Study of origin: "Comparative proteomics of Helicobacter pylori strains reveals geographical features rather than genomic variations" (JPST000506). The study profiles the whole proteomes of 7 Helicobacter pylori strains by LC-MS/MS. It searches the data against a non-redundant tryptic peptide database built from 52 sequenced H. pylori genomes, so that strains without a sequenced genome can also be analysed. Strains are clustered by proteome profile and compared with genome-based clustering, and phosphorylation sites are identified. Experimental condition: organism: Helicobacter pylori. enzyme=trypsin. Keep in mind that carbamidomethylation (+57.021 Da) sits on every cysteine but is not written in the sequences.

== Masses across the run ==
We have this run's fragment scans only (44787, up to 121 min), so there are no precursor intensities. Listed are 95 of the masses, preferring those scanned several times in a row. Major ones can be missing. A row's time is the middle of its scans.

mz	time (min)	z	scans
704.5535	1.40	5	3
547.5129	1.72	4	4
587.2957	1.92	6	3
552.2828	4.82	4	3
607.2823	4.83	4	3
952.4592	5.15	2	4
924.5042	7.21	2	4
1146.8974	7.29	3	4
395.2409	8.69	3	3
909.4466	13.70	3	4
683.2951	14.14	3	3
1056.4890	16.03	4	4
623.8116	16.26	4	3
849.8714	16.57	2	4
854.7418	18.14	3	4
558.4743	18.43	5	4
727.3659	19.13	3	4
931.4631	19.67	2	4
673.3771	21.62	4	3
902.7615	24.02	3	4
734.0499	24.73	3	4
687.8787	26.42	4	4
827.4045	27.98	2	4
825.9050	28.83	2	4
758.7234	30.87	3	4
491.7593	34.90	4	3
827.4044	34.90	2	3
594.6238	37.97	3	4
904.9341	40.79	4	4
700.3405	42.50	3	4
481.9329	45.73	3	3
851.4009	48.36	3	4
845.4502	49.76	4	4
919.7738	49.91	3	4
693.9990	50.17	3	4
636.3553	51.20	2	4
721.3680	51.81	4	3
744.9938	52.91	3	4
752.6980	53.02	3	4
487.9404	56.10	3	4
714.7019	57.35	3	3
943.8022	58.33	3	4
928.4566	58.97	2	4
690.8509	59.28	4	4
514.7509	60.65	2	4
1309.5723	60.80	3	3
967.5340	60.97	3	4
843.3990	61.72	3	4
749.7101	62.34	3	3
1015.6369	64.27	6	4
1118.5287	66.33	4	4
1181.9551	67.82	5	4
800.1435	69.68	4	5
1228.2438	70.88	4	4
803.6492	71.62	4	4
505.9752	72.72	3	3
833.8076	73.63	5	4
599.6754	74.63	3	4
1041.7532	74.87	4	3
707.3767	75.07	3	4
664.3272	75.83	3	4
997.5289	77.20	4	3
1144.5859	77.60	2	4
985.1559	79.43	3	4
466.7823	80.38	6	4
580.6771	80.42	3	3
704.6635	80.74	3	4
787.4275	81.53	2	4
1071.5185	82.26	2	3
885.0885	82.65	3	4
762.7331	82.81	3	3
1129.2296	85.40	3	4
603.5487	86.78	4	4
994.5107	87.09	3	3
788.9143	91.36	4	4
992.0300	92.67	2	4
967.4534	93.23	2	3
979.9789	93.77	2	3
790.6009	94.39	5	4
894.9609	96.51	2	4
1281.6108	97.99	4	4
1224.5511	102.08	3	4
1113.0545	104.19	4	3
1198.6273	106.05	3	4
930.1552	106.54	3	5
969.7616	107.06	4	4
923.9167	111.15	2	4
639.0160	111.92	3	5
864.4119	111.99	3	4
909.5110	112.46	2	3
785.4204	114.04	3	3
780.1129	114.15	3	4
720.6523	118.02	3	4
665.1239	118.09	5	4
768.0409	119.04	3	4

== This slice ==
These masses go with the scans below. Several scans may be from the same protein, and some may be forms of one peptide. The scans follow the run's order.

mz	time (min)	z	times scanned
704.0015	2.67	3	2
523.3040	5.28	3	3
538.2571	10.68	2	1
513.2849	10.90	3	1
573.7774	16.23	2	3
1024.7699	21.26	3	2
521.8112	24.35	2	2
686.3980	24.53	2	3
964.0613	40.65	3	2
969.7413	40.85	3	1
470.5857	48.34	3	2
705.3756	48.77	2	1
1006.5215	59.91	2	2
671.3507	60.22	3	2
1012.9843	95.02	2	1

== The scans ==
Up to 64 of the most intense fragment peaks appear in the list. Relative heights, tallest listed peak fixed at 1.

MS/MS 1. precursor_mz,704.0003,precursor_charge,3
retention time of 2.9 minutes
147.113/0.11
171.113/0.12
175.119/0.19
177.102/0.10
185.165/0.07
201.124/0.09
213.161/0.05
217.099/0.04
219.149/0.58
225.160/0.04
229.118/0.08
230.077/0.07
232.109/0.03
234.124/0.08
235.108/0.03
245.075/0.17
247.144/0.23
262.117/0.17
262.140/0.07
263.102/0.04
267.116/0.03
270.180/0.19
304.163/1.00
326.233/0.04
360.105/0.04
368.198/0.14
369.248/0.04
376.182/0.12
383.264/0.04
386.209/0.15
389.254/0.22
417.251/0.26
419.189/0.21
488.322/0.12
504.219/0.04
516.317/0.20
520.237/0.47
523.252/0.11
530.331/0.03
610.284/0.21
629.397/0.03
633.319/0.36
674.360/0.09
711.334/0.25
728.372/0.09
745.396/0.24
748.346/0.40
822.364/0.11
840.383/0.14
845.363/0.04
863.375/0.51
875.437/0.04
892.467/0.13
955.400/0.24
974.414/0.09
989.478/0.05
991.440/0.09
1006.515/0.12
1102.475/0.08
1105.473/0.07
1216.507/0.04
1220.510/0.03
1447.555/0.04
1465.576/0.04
Candidates, best first:
#1 KLNNFGAFNFDETSFNDK selected as M+2 (confidence 0.99)
Marked peaks:
y1 147.113
y2 262.140
y3 376.182
y4 523.252
y5 610.284
y6 711.334
y7 840.383
y8 955.400
y9 1102.475
y10 1216.507
b6 674.360
b7 745.396
b8 892.467
b9 1006.515
y7-H2O 822.364
b2-NH3 225.160
b7-NH3 728.372
b8-NH3 875.437
b9-NH3 989.478

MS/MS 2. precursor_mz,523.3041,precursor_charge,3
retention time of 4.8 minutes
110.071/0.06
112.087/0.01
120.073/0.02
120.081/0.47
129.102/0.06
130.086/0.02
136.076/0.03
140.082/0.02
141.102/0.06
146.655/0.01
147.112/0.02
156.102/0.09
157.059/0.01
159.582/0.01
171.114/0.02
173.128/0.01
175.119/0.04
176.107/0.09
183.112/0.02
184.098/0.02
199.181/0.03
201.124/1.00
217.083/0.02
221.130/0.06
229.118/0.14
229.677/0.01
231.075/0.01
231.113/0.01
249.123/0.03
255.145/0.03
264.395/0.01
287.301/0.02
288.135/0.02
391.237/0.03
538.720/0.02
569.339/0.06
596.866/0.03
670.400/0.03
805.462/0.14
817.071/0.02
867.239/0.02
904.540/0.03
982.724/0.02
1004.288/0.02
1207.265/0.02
Candidates, best first:
#1 DIFTGIVPRPSIPR (confidence 0.90)
Marked peaks:
y1 175.119
y5 569.339
y11++ 596.866
y12++ 670.400
b2 229.118
y2-NH3 255.145
y7-NH3 805.462
y8-NH3 904.540
a2 201.124
int(GI) 171.114
int(FT-CO) 221.130
int(FT-H2O) 231.113
int(FT) 249.123
R-NH3 immonium 112.087
F immonium 120.081

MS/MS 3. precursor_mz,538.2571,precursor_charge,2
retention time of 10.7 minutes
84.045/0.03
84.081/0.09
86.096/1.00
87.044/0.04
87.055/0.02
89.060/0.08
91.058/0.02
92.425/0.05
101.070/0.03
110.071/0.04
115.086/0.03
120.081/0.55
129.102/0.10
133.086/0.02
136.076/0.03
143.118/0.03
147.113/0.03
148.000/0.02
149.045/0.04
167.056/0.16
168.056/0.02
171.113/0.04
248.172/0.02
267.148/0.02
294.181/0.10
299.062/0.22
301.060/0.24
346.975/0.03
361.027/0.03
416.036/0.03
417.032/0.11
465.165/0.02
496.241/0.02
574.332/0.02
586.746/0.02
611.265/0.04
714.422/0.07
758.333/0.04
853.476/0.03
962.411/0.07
Candidates, best first:
#1 LGFFDSDFK (confidence 0.95)
Marked peaks:
y1 147.113
y2 294.181
y4 496.241
y5 611.265
y6 758.333
b2 171.113
y1-H2O 129.102
a2 143.118
int(FDSD) 465.165
K-NH3 immonium 84.081
L/I immonium 86.096
F immonium 120.081

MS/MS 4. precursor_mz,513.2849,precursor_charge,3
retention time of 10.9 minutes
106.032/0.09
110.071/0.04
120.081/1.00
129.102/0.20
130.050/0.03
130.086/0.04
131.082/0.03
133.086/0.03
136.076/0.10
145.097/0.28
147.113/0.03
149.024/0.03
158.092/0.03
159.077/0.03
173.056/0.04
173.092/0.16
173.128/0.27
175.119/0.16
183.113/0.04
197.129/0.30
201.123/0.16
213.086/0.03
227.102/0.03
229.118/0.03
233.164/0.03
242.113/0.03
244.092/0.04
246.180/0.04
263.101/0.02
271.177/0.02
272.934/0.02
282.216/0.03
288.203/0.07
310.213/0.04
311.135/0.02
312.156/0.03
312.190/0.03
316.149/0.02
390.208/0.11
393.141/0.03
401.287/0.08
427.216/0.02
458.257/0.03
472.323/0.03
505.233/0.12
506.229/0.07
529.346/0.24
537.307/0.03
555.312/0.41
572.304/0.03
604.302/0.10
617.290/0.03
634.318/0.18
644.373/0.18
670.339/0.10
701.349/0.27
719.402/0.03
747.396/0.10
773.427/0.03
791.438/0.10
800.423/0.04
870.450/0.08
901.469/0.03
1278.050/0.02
Candidates, best first:
#1 KLYNDLFDGAIIR (confidence 0.50)
#2 KLYNDLFDGALIR (confidence 0.50)
The sequence fits with Ile and with Leu.
Marked peaks for the leading candidate:
y1 175.119
y2 288.203
y3 401.287
y4 472.323
y5 529.346
y6 644.373
y7 791.438
b5 634.318
b6 747.396
y1-NH3 158.092
y2-NH3 271.177
y7-H2O 773.427
b5-NH3 617.290
a6 719.402
int(DG) 173.056
int(DL-CO) 201.123
int(DL) 229.118
int(DGA) 244.092
int(FD) 263.101
int(YND) 393.141
int(LYND) 506.229
F immonium 120.081
Y immonium 136.076

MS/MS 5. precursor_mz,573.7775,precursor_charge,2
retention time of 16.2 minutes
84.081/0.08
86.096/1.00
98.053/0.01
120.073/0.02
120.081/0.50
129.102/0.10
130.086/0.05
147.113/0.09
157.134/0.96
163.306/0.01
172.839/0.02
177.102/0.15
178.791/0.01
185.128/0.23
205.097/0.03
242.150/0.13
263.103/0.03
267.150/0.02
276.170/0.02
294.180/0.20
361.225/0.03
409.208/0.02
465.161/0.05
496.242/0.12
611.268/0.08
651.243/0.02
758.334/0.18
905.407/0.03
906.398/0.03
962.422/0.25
Compared with scan 3, this peptide measures about 71.04 Da heavier. The peaks in common include that scan's y1, y2, y4, y5 and y6. Shifted by that mass: that scan's b2 to 242.150 (b3 here).
Candidates, best first:
#1 ALGFFDSDFK (confidence 0.99)
Marked peaks:
y1 147.113
y2 294.180
y3 409.208
y4 496.242
y5 611.268
y6 758.334
y7 905.407
y8 962.422
b2 185.128
b3 242.150
y1-H2O 129.102
y1-NH3 130.086
y2-H2O 276.170
a2 157.134
int(GF-CO) 177.102
int(GF) 205.097
int(FD) 263.103
int(FDSD) 465.161
K-NH3 immonium 84.081
L/I immonium 86.096
F immonium 120.081
y7 iso1 906.398

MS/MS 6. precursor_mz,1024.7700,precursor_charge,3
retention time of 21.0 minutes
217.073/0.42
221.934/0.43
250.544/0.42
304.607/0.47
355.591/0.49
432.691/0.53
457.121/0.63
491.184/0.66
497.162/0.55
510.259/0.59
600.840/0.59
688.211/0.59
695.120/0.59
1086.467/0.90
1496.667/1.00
Candidates, best first:
#1 ATWQNDRDQFYAPYDDAFQDDSEFK (confidence 0.60)
#2 other (confidence 0.40)
Marked peaks:
y4 510.259
y9 1086.467
b12 1496.667
int(PYDD) 491.184

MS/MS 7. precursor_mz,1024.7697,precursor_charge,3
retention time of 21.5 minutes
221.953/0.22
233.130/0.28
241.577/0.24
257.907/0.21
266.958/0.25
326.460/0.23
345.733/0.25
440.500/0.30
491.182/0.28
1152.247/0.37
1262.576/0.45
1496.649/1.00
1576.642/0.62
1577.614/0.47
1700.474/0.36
Candidates, best first:
#1 ATWQNDRDQFYAPYDDAFQDDSEFK (confidence 0.60)
#2 other (confidence 0.40)
Marked peaks:
y13 1576.642
b10 1262.576
b12 1496.649
int(PYDD) 491.182

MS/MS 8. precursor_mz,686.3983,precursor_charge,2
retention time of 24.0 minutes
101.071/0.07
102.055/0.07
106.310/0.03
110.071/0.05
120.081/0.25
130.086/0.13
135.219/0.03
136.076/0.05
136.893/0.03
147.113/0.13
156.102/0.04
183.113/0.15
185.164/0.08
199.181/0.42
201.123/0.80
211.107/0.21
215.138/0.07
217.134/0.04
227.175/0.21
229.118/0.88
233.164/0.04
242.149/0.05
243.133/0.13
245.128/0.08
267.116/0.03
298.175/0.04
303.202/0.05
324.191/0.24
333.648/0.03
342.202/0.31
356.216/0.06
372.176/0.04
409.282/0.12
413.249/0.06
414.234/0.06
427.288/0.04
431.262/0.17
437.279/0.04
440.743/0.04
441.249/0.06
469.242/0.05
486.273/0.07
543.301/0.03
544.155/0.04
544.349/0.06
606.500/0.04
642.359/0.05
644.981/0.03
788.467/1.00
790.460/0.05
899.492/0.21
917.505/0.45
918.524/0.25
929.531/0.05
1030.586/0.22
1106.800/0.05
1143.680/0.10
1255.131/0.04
Candidates, best first:
#1 EVLIEPFIQGVK (confidence 0.99)
Marked peaks:
y1 147.113
y3 303.202
y4 431.262
y5 544.349
y7 788.467
y8 917.505
y9 1030.586
y10 1143.680
b2 229.118
b3 342.202
y1-NH3 130.086
y4-H2O 413.249
y4-NH3 414.234
y8-H2O 899.492
b2-H2O 211.107
b3-H2O 324.191
b4-H2O 437.279
a1 102.055
a2 201.123
int(LI-CO) 199.181
int(IE-CO) 215.138
int(PF-CO) 217.134
int(LI) 227.175
int(IQ) 242.149
int(IE) 243.133
int(PF) 245.128
int(LIE) 356.216
int(PFIQ) 486.273
int(PFIQGV) 642.359
Q immonium 101.071
F immonium 120.081
y8 iso1 918.524

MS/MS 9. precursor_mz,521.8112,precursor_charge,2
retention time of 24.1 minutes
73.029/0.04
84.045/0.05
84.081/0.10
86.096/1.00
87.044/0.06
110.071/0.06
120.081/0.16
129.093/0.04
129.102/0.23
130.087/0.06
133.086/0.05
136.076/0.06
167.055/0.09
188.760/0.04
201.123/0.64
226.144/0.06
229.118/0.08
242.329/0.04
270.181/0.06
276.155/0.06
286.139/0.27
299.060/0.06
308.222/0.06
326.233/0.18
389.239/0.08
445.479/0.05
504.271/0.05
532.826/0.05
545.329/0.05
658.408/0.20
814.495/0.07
Candidates, best first:
#1 DLGVLGVLEK (confidence 0.99)
Marked peaks:
y2 276.155
y3 389.239
y5 545.329
y6 658.408
y8 814.495
b2 229.118
b3 286.139
y1-H2O 129.102
y1-NH3 130.087
a2 201.123
int(LGV) 270.181
E-H2O immonium 84.045
K-NH3 immonium 84.081
L/I immonium 86.096

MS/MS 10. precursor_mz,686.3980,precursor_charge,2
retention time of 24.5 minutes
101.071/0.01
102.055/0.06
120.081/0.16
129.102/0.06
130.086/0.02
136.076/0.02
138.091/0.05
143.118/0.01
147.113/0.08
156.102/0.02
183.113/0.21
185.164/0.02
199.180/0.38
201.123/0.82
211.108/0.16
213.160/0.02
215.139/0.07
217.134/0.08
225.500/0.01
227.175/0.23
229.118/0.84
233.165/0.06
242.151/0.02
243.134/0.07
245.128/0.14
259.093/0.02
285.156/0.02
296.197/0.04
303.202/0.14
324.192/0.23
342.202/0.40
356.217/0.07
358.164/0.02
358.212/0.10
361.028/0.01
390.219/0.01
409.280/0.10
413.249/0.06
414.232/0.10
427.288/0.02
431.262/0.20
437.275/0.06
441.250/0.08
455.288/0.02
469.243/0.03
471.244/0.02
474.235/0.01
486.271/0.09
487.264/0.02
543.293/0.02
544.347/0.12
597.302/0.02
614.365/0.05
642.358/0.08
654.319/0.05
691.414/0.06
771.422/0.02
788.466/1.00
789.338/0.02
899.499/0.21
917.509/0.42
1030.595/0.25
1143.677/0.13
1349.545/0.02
The same precursor as scan 8. The peaks in common include scan 8's y1, y3, y4, y5, y7, y8, y9 and y10.
Candidates, best first:
#1 EVLIEPFIQGVK (confidence 0.99)
Marked peaks:
y1 147.113
y3 303.202
y4 431.262
y5 544.347
y6 691.414
y7 788.466
y8 917.509
y9 1030.595
y10 1143.677
b2 229.118
b3 342.202
b4 455.288
y1-H2O 129.102
y1-NH3 130.086
y4-H2O 413.249
y4-NH3 414.232
y8-H2O 899.499
b2-H2O 211.108
b3-H2O 324.192
b4-H2O 437.275
a1 102.055
a2 201.123
a4 427.288
int(VL-CO) 185.164
int(LI-CO) 199.180
int(VL) 213.160
int(IE-CO) 215.139
int(PF-CO) 217.134
int(LI) 227.175
int(IQ) 242.151
int(IE) 243.134
int(PF) 245.128
int(QGV) 285.156
int(LIE) 356.217
int(PFI) 358.212
int(PFIQ) 486.271
int(PFIQG) 543.293
int(PFIQGV) 642.358
Q immonium 101.071
F immonium 120.081

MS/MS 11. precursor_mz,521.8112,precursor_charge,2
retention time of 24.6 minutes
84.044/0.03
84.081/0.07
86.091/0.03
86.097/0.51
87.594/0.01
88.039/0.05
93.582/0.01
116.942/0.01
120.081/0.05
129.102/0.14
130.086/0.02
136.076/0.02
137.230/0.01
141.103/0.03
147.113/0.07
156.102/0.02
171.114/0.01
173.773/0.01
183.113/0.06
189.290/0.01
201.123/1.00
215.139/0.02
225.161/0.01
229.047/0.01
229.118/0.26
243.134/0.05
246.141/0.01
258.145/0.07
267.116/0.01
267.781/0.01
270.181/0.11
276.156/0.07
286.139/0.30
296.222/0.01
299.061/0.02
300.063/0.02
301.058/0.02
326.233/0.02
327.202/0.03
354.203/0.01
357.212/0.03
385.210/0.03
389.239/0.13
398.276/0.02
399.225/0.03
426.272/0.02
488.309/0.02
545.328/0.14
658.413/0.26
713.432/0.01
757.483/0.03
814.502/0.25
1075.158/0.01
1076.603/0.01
Same precursor as scan 9. Shared peaks include that scan's b2, b3, y2, y3, y5, y6 and y8.
Candidates, best first:
#1 DLGVLGVLEK (confidence 0.99)
Marked peaks:
y1 147.113
y2 276.156
y3 389.239
y4 488.309
y5 545.328
y6 658.413
y7 757.483
y8 814.502
b2 229.118
b3 286.139
b4 385.210
y1-H2O 129.102
y1-NH3 130.086
a1 88.039
a2 201.123
a3 258.145
a4 357.212
int(LG) 171.114
int(LE-CO) 215.139
int(LE) 243.134
int(LGV) 270.181
int(GVLG) 327.202
int(GVLE) 399.225
E-H2O immonium 84.044
K-NH3 immonium 84.081
L/I immonium 86.097

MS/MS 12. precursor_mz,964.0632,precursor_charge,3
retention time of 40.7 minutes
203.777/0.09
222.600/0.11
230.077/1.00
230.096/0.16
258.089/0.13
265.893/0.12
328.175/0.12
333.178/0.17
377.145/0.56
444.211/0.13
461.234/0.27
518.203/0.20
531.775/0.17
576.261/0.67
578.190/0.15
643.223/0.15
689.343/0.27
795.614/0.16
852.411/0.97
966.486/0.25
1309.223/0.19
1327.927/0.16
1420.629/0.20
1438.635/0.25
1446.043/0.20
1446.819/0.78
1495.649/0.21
Candidates, best first:
#1 DNFWQMGDSGPCGPCSEIYIDQGEK (confidence 0.90)
Marked peaks:
y3 333.178
y4 461.234
y5 576.261
y6 689.343
y7 852.411
y12 1438.635
y13 1495.649
b2 230.077
b3 377.145
y4-NH3 444.211
y12-H2O 1420.629
int(PC-CO) 230.096
int(PC) 258.089

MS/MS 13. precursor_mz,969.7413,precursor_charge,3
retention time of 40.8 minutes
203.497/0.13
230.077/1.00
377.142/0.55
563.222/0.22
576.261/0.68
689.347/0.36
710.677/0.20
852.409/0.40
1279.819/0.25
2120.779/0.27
Candidates, best first:
#1 DNFWQM(+15.99)GDSGPCGPCSEIYIDQGEK selected as M+1 (confidence 0.85)
#2 other (confidence 0.15)
Marked peaks:
y5 576.261
y6 689.347
y7 852.409
b2 230.077
b3 377.142
b4 563.222

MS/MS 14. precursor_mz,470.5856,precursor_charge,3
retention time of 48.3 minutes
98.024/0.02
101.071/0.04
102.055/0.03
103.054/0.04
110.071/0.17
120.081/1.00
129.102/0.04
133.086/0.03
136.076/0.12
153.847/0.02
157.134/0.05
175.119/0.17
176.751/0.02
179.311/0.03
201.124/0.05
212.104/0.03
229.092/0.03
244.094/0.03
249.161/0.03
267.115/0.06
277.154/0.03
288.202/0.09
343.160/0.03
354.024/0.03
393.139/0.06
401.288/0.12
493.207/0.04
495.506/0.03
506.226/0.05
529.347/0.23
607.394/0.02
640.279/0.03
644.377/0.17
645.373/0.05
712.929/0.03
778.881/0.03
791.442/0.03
Candidates, best first:
#1 LYNDLFDGAIIR (confidence 0.50)
#2 LYNDLFDGALIR (confidence 0.50)
The sequence fits with Ile and with Leu.
Marked peaks for the leading candidate:
y1 175.119
y2 288.202
y3 401.288
y5 529.347
y6 644.377
y7 791.442
b2 277.154
b4 506.226
a2 249.161
int(DGA) 244.094
int(NDL) 343.160
int(YND) 393.139
F immonium 120.081
Y immonium 136.076
y6 iso1 645.373

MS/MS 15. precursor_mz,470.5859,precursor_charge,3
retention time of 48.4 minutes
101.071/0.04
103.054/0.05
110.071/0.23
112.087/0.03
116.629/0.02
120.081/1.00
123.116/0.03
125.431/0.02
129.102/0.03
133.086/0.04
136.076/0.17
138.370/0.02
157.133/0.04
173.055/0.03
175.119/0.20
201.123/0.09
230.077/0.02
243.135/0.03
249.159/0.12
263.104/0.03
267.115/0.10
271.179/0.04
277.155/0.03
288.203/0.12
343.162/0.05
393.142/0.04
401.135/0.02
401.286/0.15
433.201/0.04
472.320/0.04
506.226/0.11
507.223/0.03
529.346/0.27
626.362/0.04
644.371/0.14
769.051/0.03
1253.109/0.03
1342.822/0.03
Candidates, best first:
#1 LYNDLFDGAIIR (confidence 0.50)
#2 LYNDLFDGALIR (confidence 0.50)
The sequence fits with Ile and with Leu.
Marked peaks for the leading candidate:
y1 175.119
y2 288.203
y3 401.286
y4 472.320
y5 529.346
y6 644.371
b2 277.155
b4 506.226
y2-NH3 271.179
y6-H2O 626.362
a2 249.159
int(DG) 173.055
int(ND) 230.077
int(FD) 263.104
int(NDL) 343.162
int(YND) 393.142
int(LFDG) 433.201
R-NH3 immonium 112.087
F immonium 120.081
Y immonium 136.076
b4 iso1 507.223

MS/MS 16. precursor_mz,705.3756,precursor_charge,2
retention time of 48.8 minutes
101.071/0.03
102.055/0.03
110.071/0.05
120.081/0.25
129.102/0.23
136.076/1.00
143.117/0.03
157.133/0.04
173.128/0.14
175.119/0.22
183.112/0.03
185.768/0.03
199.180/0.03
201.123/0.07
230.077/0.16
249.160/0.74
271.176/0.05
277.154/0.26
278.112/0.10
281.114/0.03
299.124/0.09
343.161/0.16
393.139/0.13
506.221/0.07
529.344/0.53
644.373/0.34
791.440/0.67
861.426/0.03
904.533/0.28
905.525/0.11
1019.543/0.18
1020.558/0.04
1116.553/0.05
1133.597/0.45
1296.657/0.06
Candidates, best first:
#1 LYNDLFDGAIIR (confidence 0.50)
#2 LYNDLFDGALIR (confidence 0.50)
The sequence fits with Ile and with Leu.
Marked peaks for the leading candidate:
y1 175.119
y5 529.344
y6 644.373
y7 791.440
y8 904.533
y9 1019.543
y10 1133.597
y11 1296.657
b2 277.154
b4 506.221
y2-NH3 271.176
y10-NH3 1116.553
a2 249.160
int(ND) 230.077
int(YN) 278.112
int(NDL) 343.161
int(YND) 393.139
F immonium 120.081
Y immonium 136.076
y8 iso1 905.525
y9 iso1 1020.558

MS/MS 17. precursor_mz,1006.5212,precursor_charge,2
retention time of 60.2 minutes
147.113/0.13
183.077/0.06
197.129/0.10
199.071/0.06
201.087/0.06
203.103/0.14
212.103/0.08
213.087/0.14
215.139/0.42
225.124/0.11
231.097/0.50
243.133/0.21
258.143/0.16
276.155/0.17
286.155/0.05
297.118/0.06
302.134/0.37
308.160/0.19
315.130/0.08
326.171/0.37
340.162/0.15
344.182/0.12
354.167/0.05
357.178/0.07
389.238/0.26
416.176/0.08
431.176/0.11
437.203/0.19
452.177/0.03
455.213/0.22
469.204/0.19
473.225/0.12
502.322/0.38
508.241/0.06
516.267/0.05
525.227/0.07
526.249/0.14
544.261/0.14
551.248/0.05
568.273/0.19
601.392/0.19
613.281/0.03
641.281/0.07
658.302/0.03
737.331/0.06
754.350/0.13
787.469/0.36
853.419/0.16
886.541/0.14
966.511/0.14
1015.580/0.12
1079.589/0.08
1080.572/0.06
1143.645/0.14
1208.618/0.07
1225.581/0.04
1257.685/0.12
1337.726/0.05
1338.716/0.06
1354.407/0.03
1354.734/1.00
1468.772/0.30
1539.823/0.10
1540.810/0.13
Candidates, best first:
#1 EITEANPNQEVWVLLEK (confidence 0.99)
Marked peaks:
y1 147.113
y2 276.155
y3 389.238
y4 502.322
y5 601.392
y6 787.469
y7 886.541
y8 1015.580
y9 1143.645
y10 1257.685
y11 1354.734
y12 1468.772
y13 1539.823
b2 243.133
b3 344.182
b4 473.225
b5 544.261
b6 658.302
b11 1225.581
y2-H2O 258.143
y11-NH3 1337.726
b2-H2O 225.124
b3-H2O 326.171
b4-H2O 455.213
b5-H2O 526.249
b6-NH3 641.281
a2 215.139
a5 516.267
int(EA-H2O) 183.077
int(EA) 201.087
int(TE-CO) 203.103
int(NP) 212.103
int(TE-H2O) 213.087
int(TE) 231.097
int(VW) 286.155
int(EAN-H2O) 297.118
int(TEA) 302.134
int(EAN) 315.130
int(PNQ) 340.162
int(QEV) 357.178
int(TEAN) 416.176
int(PNQE) 469.204
int(PNQEV) 568.273
int(PNQEVW) 754.350
y11-NH3 iso1 1338.716
y13 iso1 1540.810

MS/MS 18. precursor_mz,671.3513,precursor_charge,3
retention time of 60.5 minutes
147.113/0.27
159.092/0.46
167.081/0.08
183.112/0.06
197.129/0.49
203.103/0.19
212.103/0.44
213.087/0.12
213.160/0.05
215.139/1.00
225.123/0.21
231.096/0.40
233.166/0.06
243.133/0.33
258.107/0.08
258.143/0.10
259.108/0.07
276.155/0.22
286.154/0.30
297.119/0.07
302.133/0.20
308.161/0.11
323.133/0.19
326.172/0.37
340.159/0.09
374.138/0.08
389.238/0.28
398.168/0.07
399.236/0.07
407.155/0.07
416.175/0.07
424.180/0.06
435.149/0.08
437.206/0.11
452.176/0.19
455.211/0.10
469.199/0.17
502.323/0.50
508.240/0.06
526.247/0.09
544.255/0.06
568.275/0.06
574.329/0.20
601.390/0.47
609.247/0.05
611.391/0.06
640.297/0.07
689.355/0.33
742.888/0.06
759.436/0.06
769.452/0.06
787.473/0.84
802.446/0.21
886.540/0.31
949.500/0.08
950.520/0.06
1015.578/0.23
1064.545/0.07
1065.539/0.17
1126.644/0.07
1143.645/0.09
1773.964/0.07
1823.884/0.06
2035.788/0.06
Same neutral mass as scan 17, at another charge and at about the same time. Recurring here: scan 17's y2, y3, y4, y5, y6, y7, y8 and y9.
Candidates, best first:
#1 EITEANPNQEVWVLLEK (confidence 0.99)
Marked peaks:
y1 147.113
y2 276.155
y3 389.238
y4 502.323
y5 601.390
y6 787.473
y7 886.540
y8 1015.578
y9 1143.645
b2 243.133
b5 544.255
y2-H2O 258.143
y6-H2O 769.452
b2-H2O 225.123
b3-H2O 326.172
b4-H2O 455.211
b5-H2O 526.247
b6-H2O 640.297
a2 215.139
int(TE-CO) 203.103
int(NP) 212.103
int(TE-H2O) 213.087
int(VL) 213.160
int(TE) 231.096
int(QE) 258.107
int(VW) 286.154
int(TEA) 302.133
int(PNQ) 340.159
int(WVL) 399.236
int(TEAN) 416.175
int(PNQE) 469.199
int(PNQEV) 568.275
W immonium 159.092
Further peaks fit a co-eluting peptide: EFDFLDSLQAR, charge 2, m/z 670.83; its peaks: y5 574.329, y6 689.355, y7 802.446, y8 949.500, y9 1064.545

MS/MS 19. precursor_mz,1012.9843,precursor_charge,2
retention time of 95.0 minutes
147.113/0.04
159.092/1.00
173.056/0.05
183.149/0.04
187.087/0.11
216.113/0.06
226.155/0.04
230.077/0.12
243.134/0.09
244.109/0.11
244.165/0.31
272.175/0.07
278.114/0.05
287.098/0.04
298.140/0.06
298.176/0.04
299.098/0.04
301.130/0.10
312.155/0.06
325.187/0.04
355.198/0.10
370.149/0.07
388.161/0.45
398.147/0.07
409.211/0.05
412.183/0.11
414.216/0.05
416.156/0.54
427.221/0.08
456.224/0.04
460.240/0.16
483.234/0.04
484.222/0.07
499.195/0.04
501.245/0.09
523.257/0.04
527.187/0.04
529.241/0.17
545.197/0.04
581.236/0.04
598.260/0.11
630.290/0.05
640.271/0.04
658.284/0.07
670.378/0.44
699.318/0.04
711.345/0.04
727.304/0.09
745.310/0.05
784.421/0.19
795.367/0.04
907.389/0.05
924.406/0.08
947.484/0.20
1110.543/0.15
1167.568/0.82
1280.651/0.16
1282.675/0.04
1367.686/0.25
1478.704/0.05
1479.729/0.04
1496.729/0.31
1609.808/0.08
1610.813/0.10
Candidates, best first:
#1 DGGWIESIGYYNPLSEPK (confidence 0.99)
Marked peaks:
y1 147.113
y2 244.165
y4 460.240
y6 670.378
y7 784.421
y8 947.484
y9 1110.543
y10 1167.568
y11 1280.651
y12 1367.686
y13 1496.729
y14 1609.808
b2 173.056
b3 230.077
b4 416.156
b5 529.241
b6 658.284
b7 745.310
y2-H2O 226.155
y3-H2O 355.198
y13-H2O 1478.704
b4-H2O 398.147
b6-H2O 640.271
b7-H2O 727.304
a4 388.161
a5 501.245
a6 630.290
int(GW-CO) 216.113
int(IE) 243.134
int(GW) 244.109
int(YN) 278.114
int(PLS) 298.176
int(GGW) 301.130
int(NPL) 325.187
int(GGWI) 414.216
int(PLSE) 427.221
W immonium 159.092
y13-H2O iso1 1479.729
y14 iso1 1610.813

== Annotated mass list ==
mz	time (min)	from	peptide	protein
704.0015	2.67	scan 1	KLNNFGAFNFDETSFNDK selected as M+2	Uncharacterized protein (A0A3N5CIB8)
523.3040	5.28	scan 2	DIFTGIVPRPSIPR	alaS
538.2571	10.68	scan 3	LGFFDSDFK	alaS
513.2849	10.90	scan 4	KLYNDLFDGAIIR (I or L uncertain)	ddl
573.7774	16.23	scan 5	ALGFFDSDFK	alaS
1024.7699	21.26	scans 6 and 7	ATWQNDRDQFYAPYDDAFQDDSEFK (uncertain)	Uncharacterized protein (A0A3N5CIB8), if the peptide is right
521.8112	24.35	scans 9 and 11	DLGVLGVLEK	Indole-3-glycerol phosphate synthase (A0A7K1NZ03)
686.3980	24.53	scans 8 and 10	EVLIEPFIQGVK	ddl
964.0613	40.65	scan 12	DNFWQMGDSGPCGPCSEIYIDQGEK	alaS
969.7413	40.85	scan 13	DNFWQM(+15.99)GDSGPCGPCSEIYIDQGEK selected as M+1	alaS
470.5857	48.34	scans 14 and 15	LYNDLFDGAIIR (I or L uncertain)	ddl
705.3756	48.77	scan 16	LYNDLFDGAIIR (I or L uncertain)	ddl
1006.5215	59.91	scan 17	EITEANPNQEVWVLLEK	alaS
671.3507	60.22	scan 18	EITEANPNQEVWVLLEK	alaS
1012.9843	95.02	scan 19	DGGWIESIGYYNPLSEPK	rpsP

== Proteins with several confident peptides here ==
- Scans 2, 3, 5, 12, 13, 17 and 18: 5 peptides of Alanine--tRNA ligase (alaS, Q9ZJY5). These scans cover residues 43-56, 152-176 and 460-486 of its 847 residues.
- Scans 4, 8, 10, 14, 15 and 16: 3 peptides of D-alanine--D-alanine ligase (ddl, P56191). These scans cover residues 203-214 and 274-286 of its 347 residues.